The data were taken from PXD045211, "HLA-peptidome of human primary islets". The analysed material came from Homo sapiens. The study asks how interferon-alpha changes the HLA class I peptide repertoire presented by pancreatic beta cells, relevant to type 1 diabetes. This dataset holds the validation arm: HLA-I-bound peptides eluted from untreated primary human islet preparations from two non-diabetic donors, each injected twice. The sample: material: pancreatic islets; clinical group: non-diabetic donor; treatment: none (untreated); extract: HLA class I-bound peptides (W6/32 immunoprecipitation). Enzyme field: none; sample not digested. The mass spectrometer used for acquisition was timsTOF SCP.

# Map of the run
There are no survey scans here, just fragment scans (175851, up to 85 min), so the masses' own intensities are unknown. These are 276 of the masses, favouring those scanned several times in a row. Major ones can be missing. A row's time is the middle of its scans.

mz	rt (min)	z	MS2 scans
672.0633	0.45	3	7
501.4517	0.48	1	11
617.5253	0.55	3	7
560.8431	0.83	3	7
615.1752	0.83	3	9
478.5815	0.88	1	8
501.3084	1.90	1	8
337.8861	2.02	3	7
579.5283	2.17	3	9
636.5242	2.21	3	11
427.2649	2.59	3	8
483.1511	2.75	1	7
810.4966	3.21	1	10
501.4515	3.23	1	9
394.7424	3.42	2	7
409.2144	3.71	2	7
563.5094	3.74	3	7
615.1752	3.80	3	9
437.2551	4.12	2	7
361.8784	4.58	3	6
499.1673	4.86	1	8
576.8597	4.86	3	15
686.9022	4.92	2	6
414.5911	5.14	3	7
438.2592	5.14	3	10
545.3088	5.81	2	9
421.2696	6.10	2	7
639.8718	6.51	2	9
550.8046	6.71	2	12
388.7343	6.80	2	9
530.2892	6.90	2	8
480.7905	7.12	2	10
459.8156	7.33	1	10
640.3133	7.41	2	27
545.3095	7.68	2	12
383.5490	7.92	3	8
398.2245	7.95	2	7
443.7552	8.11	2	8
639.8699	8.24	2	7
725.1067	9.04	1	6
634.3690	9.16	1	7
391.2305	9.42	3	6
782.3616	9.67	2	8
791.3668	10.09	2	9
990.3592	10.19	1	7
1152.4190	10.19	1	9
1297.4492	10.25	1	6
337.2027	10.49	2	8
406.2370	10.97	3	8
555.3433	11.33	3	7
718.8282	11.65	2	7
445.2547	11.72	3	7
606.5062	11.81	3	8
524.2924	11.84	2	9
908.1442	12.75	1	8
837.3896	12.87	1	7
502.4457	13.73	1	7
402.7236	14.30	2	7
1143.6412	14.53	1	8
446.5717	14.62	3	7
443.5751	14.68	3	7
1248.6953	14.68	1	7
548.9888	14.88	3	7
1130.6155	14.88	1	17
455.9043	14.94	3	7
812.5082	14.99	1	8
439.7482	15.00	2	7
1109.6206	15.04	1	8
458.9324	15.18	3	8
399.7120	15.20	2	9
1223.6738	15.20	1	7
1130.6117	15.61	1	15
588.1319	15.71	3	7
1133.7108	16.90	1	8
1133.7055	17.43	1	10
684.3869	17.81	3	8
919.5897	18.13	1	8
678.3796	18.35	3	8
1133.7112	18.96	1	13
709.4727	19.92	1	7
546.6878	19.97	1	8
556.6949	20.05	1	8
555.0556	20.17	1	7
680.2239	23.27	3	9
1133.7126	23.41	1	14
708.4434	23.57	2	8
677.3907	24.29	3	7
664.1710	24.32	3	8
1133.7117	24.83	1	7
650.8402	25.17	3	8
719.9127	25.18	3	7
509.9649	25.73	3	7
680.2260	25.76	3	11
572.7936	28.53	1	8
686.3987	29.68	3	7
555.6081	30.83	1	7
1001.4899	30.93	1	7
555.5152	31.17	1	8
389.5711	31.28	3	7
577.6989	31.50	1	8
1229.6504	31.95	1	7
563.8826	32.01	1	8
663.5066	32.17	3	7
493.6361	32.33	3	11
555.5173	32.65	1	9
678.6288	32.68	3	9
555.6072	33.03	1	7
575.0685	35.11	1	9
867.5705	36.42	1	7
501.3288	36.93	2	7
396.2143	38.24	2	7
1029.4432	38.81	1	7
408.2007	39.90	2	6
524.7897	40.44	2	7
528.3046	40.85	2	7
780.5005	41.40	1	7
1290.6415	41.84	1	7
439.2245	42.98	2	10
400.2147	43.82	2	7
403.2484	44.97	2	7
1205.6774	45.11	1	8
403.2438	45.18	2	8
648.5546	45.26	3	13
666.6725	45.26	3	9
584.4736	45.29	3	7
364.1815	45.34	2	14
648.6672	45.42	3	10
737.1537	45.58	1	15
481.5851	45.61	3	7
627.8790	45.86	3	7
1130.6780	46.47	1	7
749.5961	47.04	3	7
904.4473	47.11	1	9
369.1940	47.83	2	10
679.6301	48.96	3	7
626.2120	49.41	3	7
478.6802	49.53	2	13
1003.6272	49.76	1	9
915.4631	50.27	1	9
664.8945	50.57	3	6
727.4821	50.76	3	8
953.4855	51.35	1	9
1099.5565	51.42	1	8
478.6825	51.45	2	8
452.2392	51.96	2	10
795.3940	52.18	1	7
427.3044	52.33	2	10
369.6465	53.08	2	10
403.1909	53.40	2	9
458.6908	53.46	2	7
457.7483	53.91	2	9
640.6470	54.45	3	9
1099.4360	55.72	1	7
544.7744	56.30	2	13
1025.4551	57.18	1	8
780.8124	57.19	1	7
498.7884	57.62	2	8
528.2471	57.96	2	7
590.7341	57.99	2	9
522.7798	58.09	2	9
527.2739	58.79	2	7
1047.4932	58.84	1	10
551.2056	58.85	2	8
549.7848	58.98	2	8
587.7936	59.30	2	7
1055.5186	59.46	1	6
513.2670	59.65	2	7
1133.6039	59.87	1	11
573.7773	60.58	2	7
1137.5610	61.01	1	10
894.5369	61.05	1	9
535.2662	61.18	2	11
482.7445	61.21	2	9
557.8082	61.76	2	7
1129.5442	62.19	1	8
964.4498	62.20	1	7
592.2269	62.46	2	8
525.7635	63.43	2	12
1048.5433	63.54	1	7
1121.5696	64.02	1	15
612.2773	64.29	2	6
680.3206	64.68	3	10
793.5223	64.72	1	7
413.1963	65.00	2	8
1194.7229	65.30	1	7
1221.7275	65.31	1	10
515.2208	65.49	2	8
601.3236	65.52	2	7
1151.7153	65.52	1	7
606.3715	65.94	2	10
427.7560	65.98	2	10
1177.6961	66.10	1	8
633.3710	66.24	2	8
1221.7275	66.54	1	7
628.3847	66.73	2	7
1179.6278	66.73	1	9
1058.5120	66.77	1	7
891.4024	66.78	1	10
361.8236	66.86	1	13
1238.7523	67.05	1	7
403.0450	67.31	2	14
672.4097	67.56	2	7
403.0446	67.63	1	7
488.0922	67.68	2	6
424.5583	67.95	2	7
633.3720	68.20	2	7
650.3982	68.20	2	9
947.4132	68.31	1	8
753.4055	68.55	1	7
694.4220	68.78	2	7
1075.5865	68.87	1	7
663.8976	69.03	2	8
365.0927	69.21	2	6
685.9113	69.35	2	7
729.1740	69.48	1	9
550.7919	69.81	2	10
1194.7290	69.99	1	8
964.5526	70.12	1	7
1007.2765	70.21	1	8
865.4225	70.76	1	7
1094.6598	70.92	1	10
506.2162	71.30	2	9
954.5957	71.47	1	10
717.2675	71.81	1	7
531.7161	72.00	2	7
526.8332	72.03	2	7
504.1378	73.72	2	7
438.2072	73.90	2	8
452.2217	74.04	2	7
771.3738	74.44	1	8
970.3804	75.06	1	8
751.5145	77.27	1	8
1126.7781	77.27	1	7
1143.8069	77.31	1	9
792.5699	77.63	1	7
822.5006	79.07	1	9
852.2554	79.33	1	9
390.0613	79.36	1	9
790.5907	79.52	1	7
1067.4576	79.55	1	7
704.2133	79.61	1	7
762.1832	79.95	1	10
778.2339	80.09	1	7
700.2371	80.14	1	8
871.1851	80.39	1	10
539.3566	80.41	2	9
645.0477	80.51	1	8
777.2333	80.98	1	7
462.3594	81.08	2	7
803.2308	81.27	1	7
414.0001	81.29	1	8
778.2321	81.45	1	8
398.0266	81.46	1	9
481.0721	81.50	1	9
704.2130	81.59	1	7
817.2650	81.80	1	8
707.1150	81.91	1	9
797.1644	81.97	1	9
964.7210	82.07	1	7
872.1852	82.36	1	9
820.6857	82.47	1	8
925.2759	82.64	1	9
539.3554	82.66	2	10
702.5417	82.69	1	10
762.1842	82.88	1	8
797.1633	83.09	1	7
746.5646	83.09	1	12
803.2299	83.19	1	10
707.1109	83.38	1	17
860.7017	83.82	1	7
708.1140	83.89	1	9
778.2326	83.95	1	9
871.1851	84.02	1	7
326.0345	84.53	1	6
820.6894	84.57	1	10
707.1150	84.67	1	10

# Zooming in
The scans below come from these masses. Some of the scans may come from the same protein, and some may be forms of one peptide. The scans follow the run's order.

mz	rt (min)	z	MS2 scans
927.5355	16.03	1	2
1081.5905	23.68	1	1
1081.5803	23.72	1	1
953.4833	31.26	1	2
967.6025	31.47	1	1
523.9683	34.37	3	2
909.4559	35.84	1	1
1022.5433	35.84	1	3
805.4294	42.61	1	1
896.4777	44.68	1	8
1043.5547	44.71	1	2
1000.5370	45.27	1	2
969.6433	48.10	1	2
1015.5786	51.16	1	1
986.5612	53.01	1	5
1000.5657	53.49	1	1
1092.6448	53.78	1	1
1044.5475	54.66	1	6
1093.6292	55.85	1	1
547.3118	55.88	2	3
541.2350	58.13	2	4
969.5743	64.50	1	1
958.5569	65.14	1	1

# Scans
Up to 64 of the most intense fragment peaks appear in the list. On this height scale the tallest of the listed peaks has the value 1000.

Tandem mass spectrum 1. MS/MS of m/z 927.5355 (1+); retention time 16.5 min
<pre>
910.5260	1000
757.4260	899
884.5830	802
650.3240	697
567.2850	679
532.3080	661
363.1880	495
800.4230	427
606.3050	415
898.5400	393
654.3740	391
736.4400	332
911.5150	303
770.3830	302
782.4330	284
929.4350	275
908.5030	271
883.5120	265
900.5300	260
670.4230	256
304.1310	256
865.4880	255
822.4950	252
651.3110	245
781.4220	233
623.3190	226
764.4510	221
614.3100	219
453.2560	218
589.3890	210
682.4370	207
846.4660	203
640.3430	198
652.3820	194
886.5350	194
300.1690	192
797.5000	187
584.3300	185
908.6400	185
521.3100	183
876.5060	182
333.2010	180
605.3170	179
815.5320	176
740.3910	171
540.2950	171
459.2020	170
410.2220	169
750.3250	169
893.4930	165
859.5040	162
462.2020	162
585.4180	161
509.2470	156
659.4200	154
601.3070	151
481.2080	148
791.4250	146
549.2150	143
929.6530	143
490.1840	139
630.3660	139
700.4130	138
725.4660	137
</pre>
Fragment matches: 453.2560 b5; 532.3080 y5; 567.2850 b6; 650.3240 b7-H2O; 651.3110 b7-NH3; 740.3910 y7-NH3; 757.4260 y7; 781.4220 b8; 910.5260 parent-NH3; 911.5150 parent-NH3 iso1
Proposed peptide: LGPQGNTIK (0.99)
Source protein: KH domain-containing, RNA-binding, signal transduction-associated protein 1 (KHDRBS1, Q07666)

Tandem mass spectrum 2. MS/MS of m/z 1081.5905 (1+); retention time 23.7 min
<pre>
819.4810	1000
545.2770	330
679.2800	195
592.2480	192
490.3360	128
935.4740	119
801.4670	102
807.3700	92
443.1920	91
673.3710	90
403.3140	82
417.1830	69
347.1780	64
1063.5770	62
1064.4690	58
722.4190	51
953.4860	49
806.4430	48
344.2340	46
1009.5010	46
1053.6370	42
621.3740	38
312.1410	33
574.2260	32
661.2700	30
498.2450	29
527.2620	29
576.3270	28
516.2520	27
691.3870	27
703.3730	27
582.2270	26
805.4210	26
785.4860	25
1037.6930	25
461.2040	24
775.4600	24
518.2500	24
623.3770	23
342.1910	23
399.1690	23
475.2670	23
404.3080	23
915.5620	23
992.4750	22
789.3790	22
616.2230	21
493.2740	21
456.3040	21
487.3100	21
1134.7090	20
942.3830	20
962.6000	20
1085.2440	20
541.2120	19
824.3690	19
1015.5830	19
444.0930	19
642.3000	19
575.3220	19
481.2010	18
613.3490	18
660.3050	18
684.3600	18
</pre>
Fragment matches: 344.2340 int. SKK; 347.1780 int. MSK; 403.3140 y3; 417.1830 int. PTMS; 443.1920 b4-H2O; 461.2040 b4; 475.2670 int. MSKK; 490.3360 y4; 545.2770 int. PTMSK; 574.2260 b5-H2O; 592.2480 b5; 621.3740 y5; 661.2700 b6-H2O; 673.3710 int. PTMSKK; 679.2800 b6; 722.4190 y6; 789.3790 b7-H2O; 801.4670 y7-H2O; 807.3700 b7; 819.4810 y7; 935.4740 b8; 1063.5770 parent-H2O
Proposed peptide: FDPTMSKKK (0.99)
Source protein: Eukaryotic translation initiation factor 2 subunit 2 (EIF2S2, P20042)

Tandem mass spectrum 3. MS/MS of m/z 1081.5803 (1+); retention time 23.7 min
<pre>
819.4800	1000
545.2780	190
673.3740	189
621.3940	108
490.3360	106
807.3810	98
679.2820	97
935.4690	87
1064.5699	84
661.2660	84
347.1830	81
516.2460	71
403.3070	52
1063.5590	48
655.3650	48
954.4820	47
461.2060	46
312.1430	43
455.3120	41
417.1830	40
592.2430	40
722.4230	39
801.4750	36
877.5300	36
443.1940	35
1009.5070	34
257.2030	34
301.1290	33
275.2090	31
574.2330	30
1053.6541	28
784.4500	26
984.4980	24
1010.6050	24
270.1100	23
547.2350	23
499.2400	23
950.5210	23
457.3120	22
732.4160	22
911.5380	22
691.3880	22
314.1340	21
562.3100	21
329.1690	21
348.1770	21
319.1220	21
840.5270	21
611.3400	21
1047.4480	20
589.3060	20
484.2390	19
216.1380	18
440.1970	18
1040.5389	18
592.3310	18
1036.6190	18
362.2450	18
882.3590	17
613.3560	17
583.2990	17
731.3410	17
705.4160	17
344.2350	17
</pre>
Same precursor as scan 2 and at about the same time. Recurring here: that scan's b5, b6, b7, b8, y3, y4, y6 and y7.
Fragment matches: 216.1380 int. SK; 257.2030 y2-H2O; 275.2090 y2; 314.1340 int. DPT; 344.2350 int. SKK; 403.3070 y3; 417.1830 int. PTMS; 443.1940 b4-H2O; 461.2060 b4; 490.3360 y4; 545.2780 int. PTMSK; 574.2330 b5-H2O; 592.2430 b5; 621.3940 y5; 661.2660 b6-H2O; 673.3740 int. PTMSKK; 679.2820 b6; 705.4160 y6-NH3; 722.4230 y6; 801.4750 y7-H2O; 807.3810 b7; 819.4800 y7; 935.4690 b8; 1063.5590 parent-H2O; 1064.5699 parent-NH3
Proposed peptide: FDPTMSKKK (0.99)
Source protein: Eukaryotic translation initiation factor 2 subunit 2 (EIF2S2, P20042)

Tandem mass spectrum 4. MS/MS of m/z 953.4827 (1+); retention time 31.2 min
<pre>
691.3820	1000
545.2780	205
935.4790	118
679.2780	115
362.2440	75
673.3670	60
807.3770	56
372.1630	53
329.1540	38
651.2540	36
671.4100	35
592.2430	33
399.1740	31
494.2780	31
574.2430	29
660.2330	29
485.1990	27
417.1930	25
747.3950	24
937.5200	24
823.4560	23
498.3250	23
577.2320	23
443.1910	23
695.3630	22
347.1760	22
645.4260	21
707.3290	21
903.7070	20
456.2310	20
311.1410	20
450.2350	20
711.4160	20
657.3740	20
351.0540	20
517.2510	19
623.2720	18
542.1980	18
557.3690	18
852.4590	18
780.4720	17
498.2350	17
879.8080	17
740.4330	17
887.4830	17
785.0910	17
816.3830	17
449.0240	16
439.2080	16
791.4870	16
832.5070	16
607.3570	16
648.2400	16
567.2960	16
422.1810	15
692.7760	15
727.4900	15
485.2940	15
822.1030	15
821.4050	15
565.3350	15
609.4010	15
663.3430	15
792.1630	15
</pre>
Compared with scan 3, this peptide measures about 128.10 Da lighter. Shared peaks include that scan's b5, b6 and b7. Moved by the same mass: that scan's y4 to 362.2440 (y3 here), y7 to 691.3820 (y6 here).
Fragment matches: 347.1760 int. MSK; 362.2440 y3; 443.1910 b4-H2O; 545.2780 int. PTMSK; 574.2430 b5-H2O; 592.2430 b5; 673.3670 y6-H2O; 679.2780 b6; 691.3820 y6; 807.3770 b7; 935.4790 parent-H2O
Proposed peptide: FDPTMSKK (0.99)
Source protein: Eukaryotic translation initiation factor 2 subunit 2 (EIF2S2, P20042)

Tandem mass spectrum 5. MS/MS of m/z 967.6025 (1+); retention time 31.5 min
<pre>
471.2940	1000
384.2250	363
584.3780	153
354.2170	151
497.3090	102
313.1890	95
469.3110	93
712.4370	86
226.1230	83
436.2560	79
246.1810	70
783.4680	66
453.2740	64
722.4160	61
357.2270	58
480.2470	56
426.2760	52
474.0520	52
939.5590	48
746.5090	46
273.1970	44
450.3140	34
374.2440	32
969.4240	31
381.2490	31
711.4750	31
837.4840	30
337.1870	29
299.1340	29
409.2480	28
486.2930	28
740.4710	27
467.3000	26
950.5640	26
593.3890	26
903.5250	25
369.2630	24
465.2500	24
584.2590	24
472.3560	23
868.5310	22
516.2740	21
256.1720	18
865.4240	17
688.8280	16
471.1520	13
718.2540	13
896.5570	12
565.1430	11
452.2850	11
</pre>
Fragment matches: 226.1230 int. PQ; 246.1810 y2; 313.1890 int. LAQ; 354.2170 int. PQK; 374.2440 y3; 384.2250 b4; 426.2760 int. LAQI; 467.3000 int. IPQK; 469.3110 a5; 471.2940 y4; 497.3090 b5; 584.3780 y5; 712.4370 y6; 722.4160 b7; 783.4680 y7; 896.5570 y8; 950.5640 parent-NH3
Proposed peptide: ALAQIPQKV (0.99)
Source protein: UDP-glucuronosyltransferase 2B15 (UGT2B15, P54855) (or a close relative)

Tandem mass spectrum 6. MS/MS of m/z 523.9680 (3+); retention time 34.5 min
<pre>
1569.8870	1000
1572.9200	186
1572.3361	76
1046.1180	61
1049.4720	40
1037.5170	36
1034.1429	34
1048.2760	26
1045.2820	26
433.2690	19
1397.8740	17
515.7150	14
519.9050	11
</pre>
Fragment matches: no ion series assigned
Proposed peptide: none found

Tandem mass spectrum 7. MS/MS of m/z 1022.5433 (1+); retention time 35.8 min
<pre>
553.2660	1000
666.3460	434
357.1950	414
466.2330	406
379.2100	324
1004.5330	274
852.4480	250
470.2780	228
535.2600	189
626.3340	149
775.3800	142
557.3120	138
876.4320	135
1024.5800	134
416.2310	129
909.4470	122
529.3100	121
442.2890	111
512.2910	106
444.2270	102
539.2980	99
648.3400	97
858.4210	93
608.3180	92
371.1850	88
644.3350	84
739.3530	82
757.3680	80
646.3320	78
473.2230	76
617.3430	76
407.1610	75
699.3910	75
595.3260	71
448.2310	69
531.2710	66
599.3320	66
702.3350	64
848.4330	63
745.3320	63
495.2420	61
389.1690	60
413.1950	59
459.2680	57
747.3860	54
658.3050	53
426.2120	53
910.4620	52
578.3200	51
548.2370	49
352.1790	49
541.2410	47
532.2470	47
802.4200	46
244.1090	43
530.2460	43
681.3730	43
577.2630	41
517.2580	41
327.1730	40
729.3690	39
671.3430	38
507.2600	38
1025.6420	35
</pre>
Fragment matches: 244.1090 int. GW; 357.1950 b3; 379.2100 y3; 407.1610 int. SSMT; 442.2890 a4; 444.2270 int. GWLS; 448.2310 y4-H2O; 466.2330 y4; 470.2780 b4; 529.3100 a5; 535.2600 y5-H2O; 539.2980 b5-H2O; 553.2660 y5; 557.3120 b5; 626.3340 b6-H2O; 644.3350 b6; 648.3400 y6-H2O; 666.3460 y6; 747.3860 a7; 757.3680 b7-H2O; 775.3800 b7; 848.4330 a8; 852.4480 y7; 858.4210 b8-H2O; 876.4320 b8; 909.4470 y8; 910.4620 y8 iso1; 1004.5330 parent-H2O
Proposed peptide: LGWLSSMTK (0.99)
Source protein: Conserved oligomeric Golgi complex subunit 1 (COG1, Q8WTW3)

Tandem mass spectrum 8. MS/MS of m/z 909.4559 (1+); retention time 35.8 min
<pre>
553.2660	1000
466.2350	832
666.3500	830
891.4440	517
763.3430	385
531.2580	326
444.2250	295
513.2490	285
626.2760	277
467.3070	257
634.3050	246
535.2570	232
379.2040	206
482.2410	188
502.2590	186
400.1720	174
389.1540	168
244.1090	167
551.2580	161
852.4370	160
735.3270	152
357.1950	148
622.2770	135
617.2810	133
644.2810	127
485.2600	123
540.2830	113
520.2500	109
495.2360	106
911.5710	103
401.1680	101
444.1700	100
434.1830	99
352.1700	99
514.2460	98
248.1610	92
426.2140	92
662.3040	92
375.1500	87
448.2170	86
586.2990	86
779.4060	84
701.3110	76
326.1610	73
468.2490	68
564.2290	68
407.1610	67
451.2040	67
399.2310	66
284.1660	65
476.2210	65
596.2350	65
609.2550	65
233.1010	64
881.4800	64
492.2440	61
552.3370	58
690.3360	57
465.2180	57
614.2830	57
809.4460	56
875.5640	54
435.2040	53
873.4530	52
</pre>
Against scan 7, the neutral mass is about 113.09 Da lighter. Recurring here: that scan's y3, y4, y5, y6 and y7. Moved by the same mass: scan 7's b3 to 244.1090 (b2 here), b4 to 357.1950 (b3 here), b5 to 444.2250 (b4 here), b6 to 531.2580 (b5 here), b7 to 662.3040 (b6 here).
Fragment matches: 233.1010 int. MT; 244.1090 b2; 248.1610 y2; 357.1950 b3; 379.2040 y3; 407.1610 int. SSMT; 426.2140 b4-H2O; 444.2250 b4; 448.2170 y4-H2O; 466.2350 y4; 513.2490 b5-H2O; 514.2460 b5-H2O iso1; 531.2580 b5; 535.2570 y5-H2O; 553.2660 y5; 634.3050 a6; 644.2810 b6-H2O; 662.3040 b6; 666.3500 y6; 763.3430 b7; 852.4370 y7; 891.4440 parent-H2O
Proposed peptide: GWLSSMTK (0.99)
Source protein: Conserved oligomeric Golgi complex subunit 1 (COG1, Q8WTW3)

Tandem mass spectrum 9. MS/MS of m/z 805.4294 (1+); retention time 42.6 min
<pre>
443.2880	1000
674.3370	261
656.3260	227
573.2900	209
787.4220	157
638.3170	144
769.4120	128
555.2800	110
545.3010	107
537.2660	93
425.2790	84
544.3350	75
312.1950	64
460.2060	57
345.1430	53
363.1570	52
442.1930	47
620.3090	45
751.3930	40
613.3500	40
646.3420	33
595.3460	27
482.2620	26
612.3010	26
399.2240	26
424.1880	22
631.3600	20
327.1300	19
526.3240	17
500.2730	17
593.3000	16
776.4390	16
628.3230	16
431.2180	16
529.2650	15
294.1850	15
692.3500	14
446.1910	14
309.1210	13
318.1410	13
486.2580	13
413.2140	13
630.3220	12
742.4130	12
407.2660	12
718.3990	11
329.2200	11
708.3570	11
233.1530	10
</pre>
Fragment matches: 233.1530 y2; 294.1850 int. TPL-H2O; 312.1950 int. TPL; 345.1430 b4-H2O; 363.1570 b4; 399.2240 int. STPL; 425.2790 y4-H2O; 442.1930 b5-H2O; 443.2880 y4; 460.2060 b5; 526.3240 y5-H2O; 544.3350 y5; 545.3010 a6; 555.2800 b6-H2O; 573.2900 b6; 613.3500 y6-H2O; 631.3600 y6; 646.3420 a7; 656.3260 b7-H2O; 674.3370 b7; 718.3990 y7; 787.4220 parent-H2O
Proposed peptide: SSSTPLTL (0.99)
Source protein: Tandem C2 domains nuclear protein (TC2N, Q8N9U0)

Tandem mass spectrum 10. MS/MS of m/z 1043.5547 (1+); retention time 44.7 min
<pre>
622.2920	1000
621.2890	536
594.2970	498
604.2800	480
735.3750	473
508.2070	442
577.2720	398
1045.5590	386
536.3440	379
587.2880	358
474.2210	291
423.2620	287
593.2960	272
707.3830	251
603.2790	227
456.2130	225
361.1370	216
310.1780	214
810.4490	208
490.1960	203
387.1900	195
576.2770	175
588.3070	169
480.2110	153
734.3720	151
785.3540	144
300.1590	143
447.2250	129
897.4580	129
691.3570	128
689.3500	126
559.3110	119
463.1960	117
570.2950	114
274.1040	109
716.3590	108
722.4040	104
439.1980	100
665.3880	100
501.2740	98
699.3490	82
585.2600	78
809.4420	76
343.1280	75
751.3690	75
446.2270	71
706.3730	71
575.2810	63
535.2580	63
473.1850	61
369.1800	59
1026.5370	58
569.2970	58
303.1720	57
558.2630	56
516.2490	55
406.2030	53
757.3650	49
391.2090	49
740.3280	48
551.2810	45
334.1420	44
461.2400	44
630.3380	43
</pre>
Fragment matches: 274.1040 int. SGE; 300.1590 int. GEL; 310.1780 y2; 361.1370 int. SSGE; 387.1900 int. SGEL; 423.2620 y3; 480.2110 a5; 490.1960 b5-H2O; 508.2070 b5; 536.3440 y4; 593.2960 a6; 603.2790 b6-H2O; 621.2890 b6; 665.3880 y5; 706.3730 a7; 716.3590 b7-H2O; 722.4040 y6; 734.3720 b7; 809.4420 y7
Proposed peptide: FSSGELIYK (0.99)
Source protein: Tandem C2 domains nuclear protein (TC2N, Q8N9U0)

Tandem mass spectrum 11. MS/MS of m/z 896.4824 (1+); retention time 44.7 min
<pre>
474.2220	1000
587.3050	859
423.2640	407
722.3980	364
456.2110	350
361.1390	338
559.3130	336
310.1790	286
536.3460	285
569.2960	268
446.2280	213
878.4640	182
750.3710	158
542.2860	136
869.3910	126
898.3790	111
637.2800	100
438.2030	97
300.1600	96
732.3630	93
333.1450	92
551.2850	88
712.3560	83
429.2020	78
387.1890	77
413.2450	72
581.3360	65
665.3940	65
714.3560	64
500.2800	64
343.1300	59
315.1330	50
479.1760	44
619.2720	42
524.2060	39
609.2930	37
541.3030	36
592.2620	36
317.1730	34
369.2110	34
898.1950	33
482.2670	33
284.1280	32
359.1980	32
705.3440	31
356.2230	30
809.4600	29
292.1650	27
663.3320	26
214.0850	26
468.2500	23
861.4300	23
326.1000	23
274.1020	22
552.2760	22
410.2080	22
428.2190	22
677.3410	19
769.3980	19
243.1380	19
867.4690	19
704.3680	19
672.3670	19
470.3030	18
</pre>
Relative to scan 10, the neutral mass is about 147.07 Da lighter. Shared peaks include scan 10's y2, y3, y4, y5 and y7. Shifted by that mass: scan 10's b5 to 361.1390 (b4 here), b6 to 474.2220 (b5 here), b7 to 587.3050 (b6 here).
Fragment matches: 243.1380 int. EL; 274.1020 int. SGE; 292.1650 y2-H2O; 300.1600 int. GEL; 310.1790 y2; 333.1450 a4; 343.1300 b4-H2O; 356.2230 int. ELI; 361.1390 b4; 387.1890 int. SGEL; 413.2450 int. GELI; 423.2640 y3; 446.2280 a5; 456.2110 b5-H2O; 474.2220 b5; 536.3460 y4; 559.3130 a6; 569.2960 b6-H2O; 587.3050 b6; 665.3940 y5; 732.3630 b7-H2O; 750.3710 b7; 809.4600 y7; 878.4640 parent-H2O
Proposed peptide: SSGELIYK (0.99)
Source protein: Tandem C2 domains nuclear protein (TC2N, Q8N9U0)

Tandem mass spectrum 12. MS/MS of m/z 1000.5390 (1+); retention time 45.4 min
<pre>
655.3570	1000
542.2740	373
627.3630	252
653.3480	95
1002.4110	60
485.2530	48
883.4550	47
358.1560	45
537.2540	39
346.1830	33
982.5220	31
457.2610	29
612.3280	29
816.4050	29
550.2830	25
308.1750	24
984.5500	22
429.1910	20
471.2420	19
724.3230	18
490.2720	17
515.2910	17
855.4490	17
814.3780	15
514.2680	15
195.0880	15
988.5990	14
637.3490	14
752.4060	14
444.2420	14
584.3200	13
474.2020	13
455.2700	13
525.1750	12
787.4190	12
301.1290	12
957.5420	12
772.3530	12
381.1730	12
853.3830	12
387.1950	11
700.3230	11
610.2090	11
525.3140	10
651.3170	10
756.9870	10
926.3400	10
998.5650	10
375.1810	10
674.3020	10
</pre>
Fragment matches: 195.0880 int. HG; 301.1290 int. YH; 308.1750 int. HGI; 346.1830 y3; 358.1560 int. YHG; 457.2610 a4; 471.2420 int. IYHG; 485.2530 b4; 542.2740 b5; 627.3630 a6; 637.3490 b6-H2O; 653.3480 y6; 655.3570 b6; 752.4060 b7; 816.4050 y7; 855.4490 a8; 883.4550 b8; 982.5220 parent-H2O
Proposed peptide: AIYHGIPMV (0.99)
Source protein: UDP-glucuronosyltransferase 2B15 (UGT2B15, P54855) (or a close relative)

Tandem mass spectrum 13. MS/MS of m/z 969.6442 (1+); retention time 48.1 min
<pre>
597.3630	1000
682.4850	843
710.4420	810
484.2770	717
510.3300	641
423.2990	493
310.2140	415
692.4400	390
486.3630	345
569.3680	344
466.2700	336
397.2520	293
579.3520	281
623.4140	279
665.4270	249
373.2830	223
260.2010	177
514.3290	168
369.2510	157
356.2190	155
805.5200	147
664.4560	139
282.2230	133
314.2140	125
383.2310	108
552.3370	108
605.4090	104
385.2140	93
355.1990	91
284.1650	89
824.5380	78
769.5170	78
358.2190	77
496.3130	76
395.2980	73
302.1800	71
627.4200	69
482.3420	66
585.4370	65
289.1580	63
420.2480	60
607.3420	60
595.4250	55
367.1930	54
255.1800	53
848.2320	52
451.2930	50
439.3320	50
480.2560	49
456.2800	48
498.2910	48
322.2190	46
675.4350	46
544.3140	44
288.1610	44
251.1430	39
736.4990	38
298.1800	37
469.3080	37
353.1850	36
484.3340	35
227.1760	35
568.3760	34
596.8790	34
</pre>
Fragment matches: 227.1760 int. IL; 260.2010 y2; 284.1650 int. SPV; 288.1610 b3; 298.1800 int. LSP; 310.2140 int. PVI; 367.1930 b4-H2O; 373.2830 y3; 385.2140 b4; 397.2520 int. LSPV; 423.2990 int. PVIL; 439.3320 int. VILI; 456.2800 a5; 466.2700 b5-H2O; 484.2770 b5; 486.3630 y4; 569.3680 a6; 579.3520 b6-H2O; 585.4370 y5; 597.3630 b6; 682.4850 y6; 692.4400 b7-H2O; 710.4420 b7; 769.5170 y7; 805.5200 b8-H2O
Proposed peptide: SLSPVILIK (0.99)
Source protein: Beta/gamma crystallin domain-containing protein 1 (CRYBG1, Q9Y4K1)

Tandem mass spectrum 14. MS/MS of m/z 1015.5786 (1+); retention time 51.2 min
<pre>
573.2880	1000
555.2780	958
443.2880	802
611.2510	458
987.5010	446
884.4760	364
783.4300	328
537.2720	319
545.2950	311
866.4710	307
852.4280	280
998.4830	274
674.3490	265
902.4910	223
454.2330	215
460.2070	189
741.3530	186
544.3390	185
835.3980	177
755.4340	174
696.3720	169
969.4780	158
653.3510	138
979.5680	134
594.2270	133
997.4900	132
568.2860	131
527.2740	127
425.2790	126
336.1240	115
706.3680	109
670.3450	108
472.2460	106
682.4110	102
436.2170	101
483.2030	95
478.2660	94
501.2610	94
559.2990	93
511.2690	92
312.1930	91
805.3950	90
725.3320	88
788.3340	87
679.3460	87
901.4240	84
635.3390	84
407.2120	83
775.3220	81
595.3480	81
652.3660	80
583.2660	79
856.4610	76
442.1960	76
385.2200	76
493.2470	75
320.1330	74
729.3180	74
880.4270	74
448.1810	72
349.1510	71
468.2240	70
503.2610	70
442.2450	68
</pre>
Relative to scan 9, the neutral mass is about 210.15 Da heavier. The peaks in common include that scan's y4 and y5. Shifted by that mass: that scan's b5 to 670.3450 (b7 here), b6 to 783.4300 (b8 here), b7 to 884.4760 (b9 here).
Fragment matches: 312.1930 int. TPL; 425.2790 y4-H2O; 443.2880 y4; 454.2330 b5-H2O; 460.2070 int. PSSST; 472.2460 b5; 544.3390 y5; 545.2950 a6; 555.2780 b6-H2O; 573.2880 b6; 670.3450 b7; 755.4340 a8; 783.4300 b8; 866.4710 b9-H2O; 884.4760 b9; 902.4910 y9
Proposed peptide: LPSSSTPLTL (0.99)
Source protein: Tandem C2 domains nuclear protein (TC2N, Q8N9U0)

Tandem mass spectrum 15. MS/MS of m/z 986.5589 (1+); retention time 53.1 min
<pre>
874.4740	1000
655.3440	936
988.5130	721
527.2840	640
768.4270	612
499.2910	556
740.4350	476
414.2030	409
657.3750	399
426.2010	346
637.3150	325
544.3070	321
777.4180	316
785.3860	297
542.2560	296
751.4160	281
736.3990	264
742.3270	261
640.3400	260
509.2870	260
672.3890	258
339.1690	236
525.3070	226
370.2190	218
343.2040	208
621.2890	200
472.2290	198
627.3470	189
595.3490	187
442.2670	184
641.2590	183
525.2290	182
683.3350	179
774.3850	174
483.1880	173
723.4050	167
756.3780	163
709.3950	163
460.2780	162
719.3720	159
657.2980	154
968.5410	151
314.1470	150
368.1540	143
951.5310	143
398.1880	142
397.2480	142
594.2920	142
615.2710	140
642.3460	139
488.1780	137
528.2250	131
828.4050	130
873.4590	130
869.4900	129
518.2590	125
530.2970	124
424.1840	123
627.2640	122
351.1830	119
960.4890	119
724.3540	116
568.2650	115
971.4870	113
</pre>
Fragment matches: 343.2040 int. QIT; 414.2030 b4; 442.2670 y4-H2O; 460.2780 y4; 499.2910 a5; 527.2840 b5; 627.3470 a6; 655.3440 b6; 740.4350 a7; 768.4270 b7; 968.5410 parent-H2O
Proposed peptide: LQDGLQITV (0.95)
Source protein: Galectin-9 (LGALS9, O00182)

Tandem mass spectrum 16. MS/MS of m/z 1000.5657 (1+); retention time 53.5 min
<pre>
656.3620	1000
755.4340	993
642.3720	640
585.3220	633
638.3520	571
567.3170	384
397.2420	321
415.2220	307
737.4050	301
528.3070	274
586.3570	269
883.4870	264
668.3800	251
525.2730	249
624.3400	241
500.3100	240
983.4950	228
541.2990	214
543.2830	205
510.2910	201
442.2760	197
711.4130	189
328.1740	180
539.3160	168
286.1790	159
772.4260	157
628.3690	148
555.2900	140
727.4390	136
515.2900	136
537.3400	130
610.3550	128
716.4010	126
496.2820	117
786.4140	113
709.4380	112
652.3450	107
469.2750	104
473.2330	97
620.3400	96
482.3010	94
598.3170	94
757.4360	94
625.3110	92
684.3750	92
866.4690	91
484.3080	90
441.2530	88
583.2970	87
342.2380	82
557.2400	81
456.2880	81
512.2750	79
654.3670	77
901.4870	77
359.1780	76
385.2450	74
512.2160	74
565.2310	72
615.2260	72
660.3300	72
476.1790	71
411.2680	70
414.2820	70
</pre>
Fragment matches: 286.1790 b3; 415.2220 b4; 500.3100 a5; 510.2910 b5-H2O; 528.3070 b5; 567.3170 b6-H2O; 585.3220 b6; 586.3570 y6; 628.3690 a7; 638.3520 b7-H2O; 656.3620 b7; 727.4390 a8; 737.4050 b8-H2O; 755.4340 b8; 786.4140 y8; 866.4690 b9-NH3; 883.4870 b9
Proposed peptide: TLAELGAVQV (0.99)
Source protein: Alanine aminotransferase 1 (GPT, P24298)

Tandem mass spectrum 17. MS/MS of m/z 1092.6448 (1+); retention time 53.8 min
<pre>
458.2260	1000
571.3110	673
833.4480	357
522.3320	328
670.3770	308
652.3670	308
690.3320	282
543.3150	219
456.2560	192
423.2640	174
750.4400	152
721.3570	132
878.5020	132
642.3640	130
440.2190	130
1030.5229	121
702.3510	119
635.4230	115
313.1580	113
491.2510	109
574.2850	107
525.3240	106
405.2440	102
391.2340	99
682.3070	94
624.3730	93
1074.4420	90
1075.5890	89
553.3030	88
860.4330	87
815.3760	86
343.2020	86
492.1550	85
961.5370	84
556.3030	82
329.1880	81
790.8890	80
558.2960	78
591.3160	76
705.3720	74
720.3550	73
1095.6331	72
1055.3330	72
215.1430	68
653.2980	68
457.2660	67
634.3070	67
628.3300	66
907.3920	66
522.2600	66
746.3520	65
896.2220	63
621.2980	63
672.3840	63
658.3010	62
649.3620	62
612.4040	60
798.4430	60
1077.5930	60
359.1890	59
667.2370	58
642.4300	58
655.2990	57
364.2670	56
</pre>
Fragment matches: 215.1430 b2; 343.2020 b3; 391.2340 int. VYK; 423.2640 y3; 440.2190 b4-H2O; 458.2260 b4; 491.2510 int. DIVY; 522.3320 y4; 543.3150 a5; 553.3030 b5-H2O; 571.3110 b5; 635.4230 y5; 652.3670 b6-H2O; 670.3770 b6; 750.4400 y6; 833.4480 b7; 878.5020 y7; 961.5370 b8; 1075.5890 parent-NH3
Proposed peptide: TLQDIVYKL (0.99)
Source protein: Polycomb complex protein BMI-1 (BMI1, P35226) (or a close relative)

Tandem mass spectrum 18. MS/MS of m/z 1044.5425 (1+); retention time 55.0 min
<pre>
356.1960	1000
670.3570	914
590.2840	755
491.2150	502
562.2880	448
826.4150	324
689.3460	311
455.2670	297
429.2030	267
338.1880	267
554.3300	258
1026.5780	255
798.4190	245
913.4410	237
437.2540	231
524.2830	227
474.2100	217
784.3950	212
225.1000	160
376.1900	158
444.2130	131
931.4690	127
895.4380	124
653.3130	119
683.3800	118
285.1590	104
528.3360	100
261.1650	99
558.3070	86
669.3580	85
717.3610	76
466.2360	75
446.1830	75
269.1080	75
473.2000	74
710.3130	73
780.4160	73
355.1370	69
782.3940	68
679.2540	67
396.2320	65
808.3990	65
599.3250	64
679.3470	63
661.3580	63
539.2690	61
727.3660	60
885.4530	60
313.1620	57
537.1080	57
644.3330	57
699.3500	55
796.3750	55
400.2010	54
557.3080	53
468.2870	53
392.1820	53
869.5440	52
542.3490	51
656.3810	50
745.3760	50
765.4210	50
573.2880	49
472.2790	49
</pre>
Fragment matches: 225.1000 int. HS; 261.1650 b2; 338.1880 y3-H2O; 356.1960 y3; 376.1900 b3; 429.2030 int. DDVV; 437.2540 y4-H2O; 455.2670 y4; 473.2000 b4-H2O; 491.2150 b4; 554.3300 y5; 562.2880 a5; 590.2840 b5; 661.3580 a6; 669.3580 y6; 689.3460 b6; 784.3950 y7; 798.4190 a7; 808.3990 b7-H2O; 826.4150 b7; 885.4530 a8; 895.4380 b8-H2O; 913.4410 b8
Proposed peptide: FLDDVVHSL (0.99)
Source protein: Probable JmjC domain-containing histone demethylation protein 2C (JMJD1C, Q15652)

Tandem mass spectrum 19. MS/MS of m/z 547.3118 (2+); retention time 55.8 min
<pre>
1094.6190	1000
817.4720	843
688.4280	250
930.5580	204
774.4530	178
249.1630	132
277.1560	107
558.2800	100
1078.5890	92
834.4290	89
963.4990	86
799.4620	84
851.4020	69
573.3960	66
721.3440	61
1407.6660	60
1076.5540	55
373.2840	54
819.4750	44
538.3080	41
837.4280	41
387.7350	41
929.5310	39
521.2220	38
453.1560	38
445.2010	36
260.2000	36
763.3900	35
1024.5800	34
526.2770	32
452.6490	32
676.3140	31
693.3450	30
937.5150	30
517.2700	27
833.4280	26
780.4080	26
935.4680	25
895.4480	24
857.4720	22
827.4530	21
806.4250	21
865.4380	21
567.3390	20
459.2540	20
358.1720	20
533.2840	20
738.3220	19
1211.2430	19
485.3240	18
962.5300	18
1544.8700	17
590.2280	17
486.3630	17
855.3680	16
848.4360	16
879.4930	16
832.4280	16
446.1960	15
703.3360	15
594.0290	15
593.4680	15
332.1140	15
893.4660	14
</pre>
Fragment matches: 249.1630 a2; 260.2000 y2; 277.1560 b2; 332.1140 int. EDS; 373.2840 y3; 445.2010 int. LEDS; 486.3630 y4; 521.2220 b4; 538.3080 parent-H2O++; 573.3960 y5; 688.4280 y6; 693.3450 a6; 703.3360 b6-H2O; 721.3440 b6; 799.4620 y7-H2O; 806.4250 a7; 817.4720 y7; 834.4290 b7; 930.5580 y8; 962.5300 b8
Proposed peptide: YLEDSLLKI (0.99)
Source protein: UDP-glucuronosyltransferase 2B15 (UGT2B15, P54855)

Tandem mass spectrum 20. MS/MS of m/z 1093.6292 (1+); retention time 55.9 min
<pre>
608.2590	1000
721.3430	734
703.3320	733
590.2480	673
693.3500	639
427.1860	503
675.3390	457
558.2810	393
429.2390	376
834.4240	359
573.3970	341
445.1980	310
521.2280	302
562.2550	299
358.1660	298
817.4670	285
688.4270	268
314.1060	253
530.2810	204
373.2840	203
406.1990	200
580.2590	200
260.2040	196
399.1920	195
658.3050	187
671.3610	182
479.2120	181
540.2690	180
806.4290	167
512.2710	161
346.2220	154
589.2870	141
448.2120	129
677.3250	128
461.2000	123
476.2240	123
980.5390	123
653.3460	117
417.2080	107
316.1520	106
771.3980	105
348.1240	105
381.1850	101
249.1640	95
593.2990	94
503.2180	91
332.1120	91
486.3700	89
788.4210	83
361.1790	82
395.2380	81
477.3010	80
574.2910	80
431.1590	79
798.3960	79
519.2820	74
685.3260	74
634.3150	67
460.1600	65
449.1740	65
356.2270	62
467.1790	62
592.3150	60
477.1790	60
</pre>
Same neutral mass as scan 19, at another charge and at about the same time. Shared peaks include scan 19's b6, b7, y2, y3, y4, y5, y6 and y7.
Fragment matches: 249.1640 a2; 260.2040 y2; 316.1520 int. DSL; 332.1120 int. EDS; 358.1660 int. LED; 373.2840 y3; 406.1990 b3; 429.2390 int. DSLL; 445.1980 int. LEDS; 486.3700 y4; 503.2180 b4-H2O; 521.2280 b4; 573.3970 y5; 580.2590 a5; 590.2480 b5-H2O; 608.2590 b5; 688.4270 y6; 693.3500 a6; 703.3320 b6-H2O; 721.3430 b6; 806.4290 a7; 817.4670 y7; 834.4240 b7
Proposed peptide: YLEDSLLKI (0.99)
Source protein: UDP-glucuronosyltransferase 2B15 (UGT2B15, P54855)

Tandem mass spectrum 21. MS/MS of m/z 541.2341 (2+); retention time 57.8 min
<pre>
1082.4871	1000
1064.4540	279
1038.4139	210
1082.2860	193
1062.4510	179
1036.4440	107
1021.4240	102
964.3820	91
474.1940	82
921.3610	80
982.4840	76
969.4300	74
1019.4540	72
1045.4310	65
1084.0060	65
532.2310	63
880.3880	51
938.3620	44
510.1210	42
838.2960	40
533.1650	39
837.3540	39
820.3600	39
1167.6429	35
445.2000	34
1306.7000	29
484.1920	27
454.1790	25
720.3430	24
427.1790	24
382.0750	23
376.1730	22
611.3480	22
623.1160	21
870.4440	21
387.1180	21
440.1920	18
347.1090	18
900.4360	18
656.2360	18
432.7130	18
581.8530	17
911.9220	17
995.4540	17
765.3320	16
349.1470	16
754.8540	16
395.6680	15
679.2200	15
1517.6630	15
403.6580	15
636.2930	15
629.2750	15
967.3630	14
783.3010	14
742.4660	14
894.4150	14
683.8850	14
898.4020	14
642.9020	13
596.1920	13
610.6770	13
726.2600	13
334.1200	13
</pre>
Fragment matches: no ion series assigned
Proposed peptide: no confident match

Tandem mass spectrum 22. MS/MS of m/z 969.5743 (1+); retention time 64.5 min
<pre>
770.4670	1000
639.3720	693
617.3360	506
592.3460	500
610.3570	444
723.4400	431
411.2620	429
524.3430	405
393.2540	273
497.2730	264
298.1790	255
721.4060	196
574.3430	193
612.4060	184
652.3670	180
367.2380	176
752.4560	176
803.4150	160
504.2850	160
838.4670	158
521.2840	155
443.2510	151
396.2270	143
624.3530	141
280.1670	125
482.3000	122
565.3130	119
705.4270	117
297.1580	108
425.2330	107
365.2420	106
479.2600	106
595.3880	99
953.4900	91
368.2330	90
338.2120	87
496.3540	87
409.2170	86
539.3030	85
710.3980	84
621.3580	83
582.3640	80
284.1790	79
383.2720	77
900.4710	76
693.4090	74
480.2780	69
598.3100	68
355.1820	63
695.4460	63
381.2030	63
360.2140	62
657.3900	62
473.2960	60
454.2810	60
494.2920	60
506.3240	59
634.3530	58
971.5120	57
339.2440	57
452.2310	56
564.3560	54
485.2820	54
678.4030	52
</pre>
Fragment matches: 280.1670 int. PVT-H2O; 297.1580 b3; 298.1790 int. PVT; 360.2140 y3; 368.2330 a4; 396.2270 b4; 411.2620 int. PVTL; 443.2510 int. TLLD; 473.2960 y4; 479.2600 b5-H2O; 497.2730 b5; 524.3430 int. PVTLL; 574.3430 y5; 582.3640 a6; 592.3460 b6-H2O; 610.3570 b6; 639.3720 int. PVTLLD; 695.4460 a7; 705.4270 b7-H2O; 723.4400 b7; 752.4560 y7-H2O; 770.4670 y7; 838.4670 b8
Proposed peptide: AQPVTLLDI (0.98)
Source protein: Treacle protein (TCOF1, Q13428)

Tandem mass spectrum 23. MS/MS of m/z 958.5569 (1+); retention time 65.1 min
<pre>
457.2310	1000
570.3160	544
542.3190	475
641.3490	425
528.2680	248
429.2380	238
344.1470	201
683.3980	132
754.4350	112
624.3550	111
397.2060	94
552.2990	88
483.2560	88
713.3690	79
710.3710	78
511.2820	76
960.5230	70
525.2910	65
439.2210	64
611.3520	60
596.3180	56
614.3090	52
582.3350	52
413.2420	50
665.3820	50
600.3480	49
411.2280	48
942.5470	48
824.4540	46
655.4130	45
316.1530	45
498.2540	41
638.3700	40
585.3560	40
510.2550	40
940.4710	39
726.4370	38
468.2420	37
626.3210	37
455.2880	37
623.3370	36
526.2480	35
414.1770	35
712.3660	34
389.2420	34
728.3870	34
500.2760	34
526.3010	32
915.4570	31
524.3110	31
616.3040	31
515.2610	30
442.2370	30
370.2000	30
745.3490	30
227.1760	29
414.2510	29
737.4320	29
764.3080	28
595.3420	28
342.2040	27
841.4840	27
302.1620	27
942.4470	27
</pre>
Fragment matches: 227.1760 b2; 342.2040 b3; 344.1470 int. LDD; 389.2420 y4; 413.2420 int. DIIA; 414.2510 int. DIIA iso1; 429.2380 a4; 439.2210 b4-H2O; 457.2310 b4; 542.3190 a5; 552.2990 b5-H2O; 570.3160 b5; 655.4130 a6; 665.3820 b6-H2O; 683.3980 b6; 726.4370 a7; 754.4350 b7
Proposed peptide: ILDDIIASV (0.99)
Source protein: Probable JmjC domain-containing histone demethylation protein 2C (JMJD1C, Q15652)

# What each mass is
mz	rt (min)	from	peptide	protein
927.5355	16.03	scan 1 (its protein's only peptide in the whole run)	LGPQGNTIK	KHDRBS1 (rests on one peptide)
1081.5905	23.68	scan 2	FDPTMSKKK	EIF2S2
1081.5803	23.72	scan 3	FDPTMSKKK	EIF2S2
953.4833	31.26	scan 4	FDPTMSKK	EIF2S2
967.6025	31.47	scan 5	ALAQIPQKV	UGT2B15 (or a close relative)
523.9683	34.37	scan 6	unknown	-
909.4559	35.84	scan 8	GWLSSMTK	COG1
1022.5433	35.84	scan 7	LGWLSSMTK	COG1
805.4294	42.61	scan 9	SSSTPLTL	TC2N
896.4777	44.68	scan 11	SSGELIYK	TC2N
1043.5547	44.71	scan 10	FSSGELIYK	TC2N
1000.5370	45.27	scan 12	AIYHGIPMV	UGT2B15 (or a close relative)
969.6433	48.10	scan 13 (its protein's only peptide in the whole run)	SLSPVILIK	CRYBG1 (rests on one peptide)
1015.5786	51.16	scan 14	LPSSSTPLTL	TC2N
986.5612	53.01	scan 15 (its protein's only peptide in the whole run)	LQDGLQITV	LGALS9 (rests on one peptide)
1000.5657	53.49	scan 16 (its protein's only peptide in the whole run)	TLAELGAVQV	GPT (rests on one peptide)
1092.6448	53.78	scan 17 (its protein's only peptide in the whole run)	TLQDIVYKL	BMI1 (or a close relative) (rests on one peptide)
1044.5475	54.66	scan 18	FLDDVVHSL	JMJD1C
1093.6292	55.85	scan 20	YLEDSLLKI	UGT2B15
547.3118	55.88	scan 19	YLEDSLLKI	UGT2B15
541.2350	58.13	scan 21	unknown	-
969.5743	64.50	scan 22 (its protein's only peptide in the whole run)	AQPVTLLDI	TCOF1 (rests on one peptide)
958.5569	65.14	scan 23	ILDDIIASV	JMJD1C

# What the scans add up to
- Scans 2, 3 and 4: 2 peptides of Eukaryotic translation initiation factor 2 subunit 2 (EIF2S2, P20042). These scans cover residues 8-16 of its 333 residues.
- Scans 5, 12, 19 and 20: 3 peptides of UDP-glucuronosyltransferase 2B15 (UGT2B15, P54855). These scans cover residues 85-93, 328-336 and 384-392 of its 530 residues. 2 of the peptides could also come from a close relative.
- Scans 7 and 8: 2 peptides of Conserved oligomeric Golgi complex subunit 1 (COG1, Q8WTW3). These scans cover residues 972-980 of its 980 residues.
- Scans 9, 10, 11 and 14: 4 peptides of Tandem C2 domains nuclear protein (TC2N, Q8N9U0). These scans cover residues 378-387 and 396-404 of its 490 residues.
- Scans 18 and 23: 2 peptides of Probable JmjC domain-containing histone demethylation protein 2C (JMJD1C, Q15652). These scans cover residues 242-250 and 2108-2116 of its 2540 residues.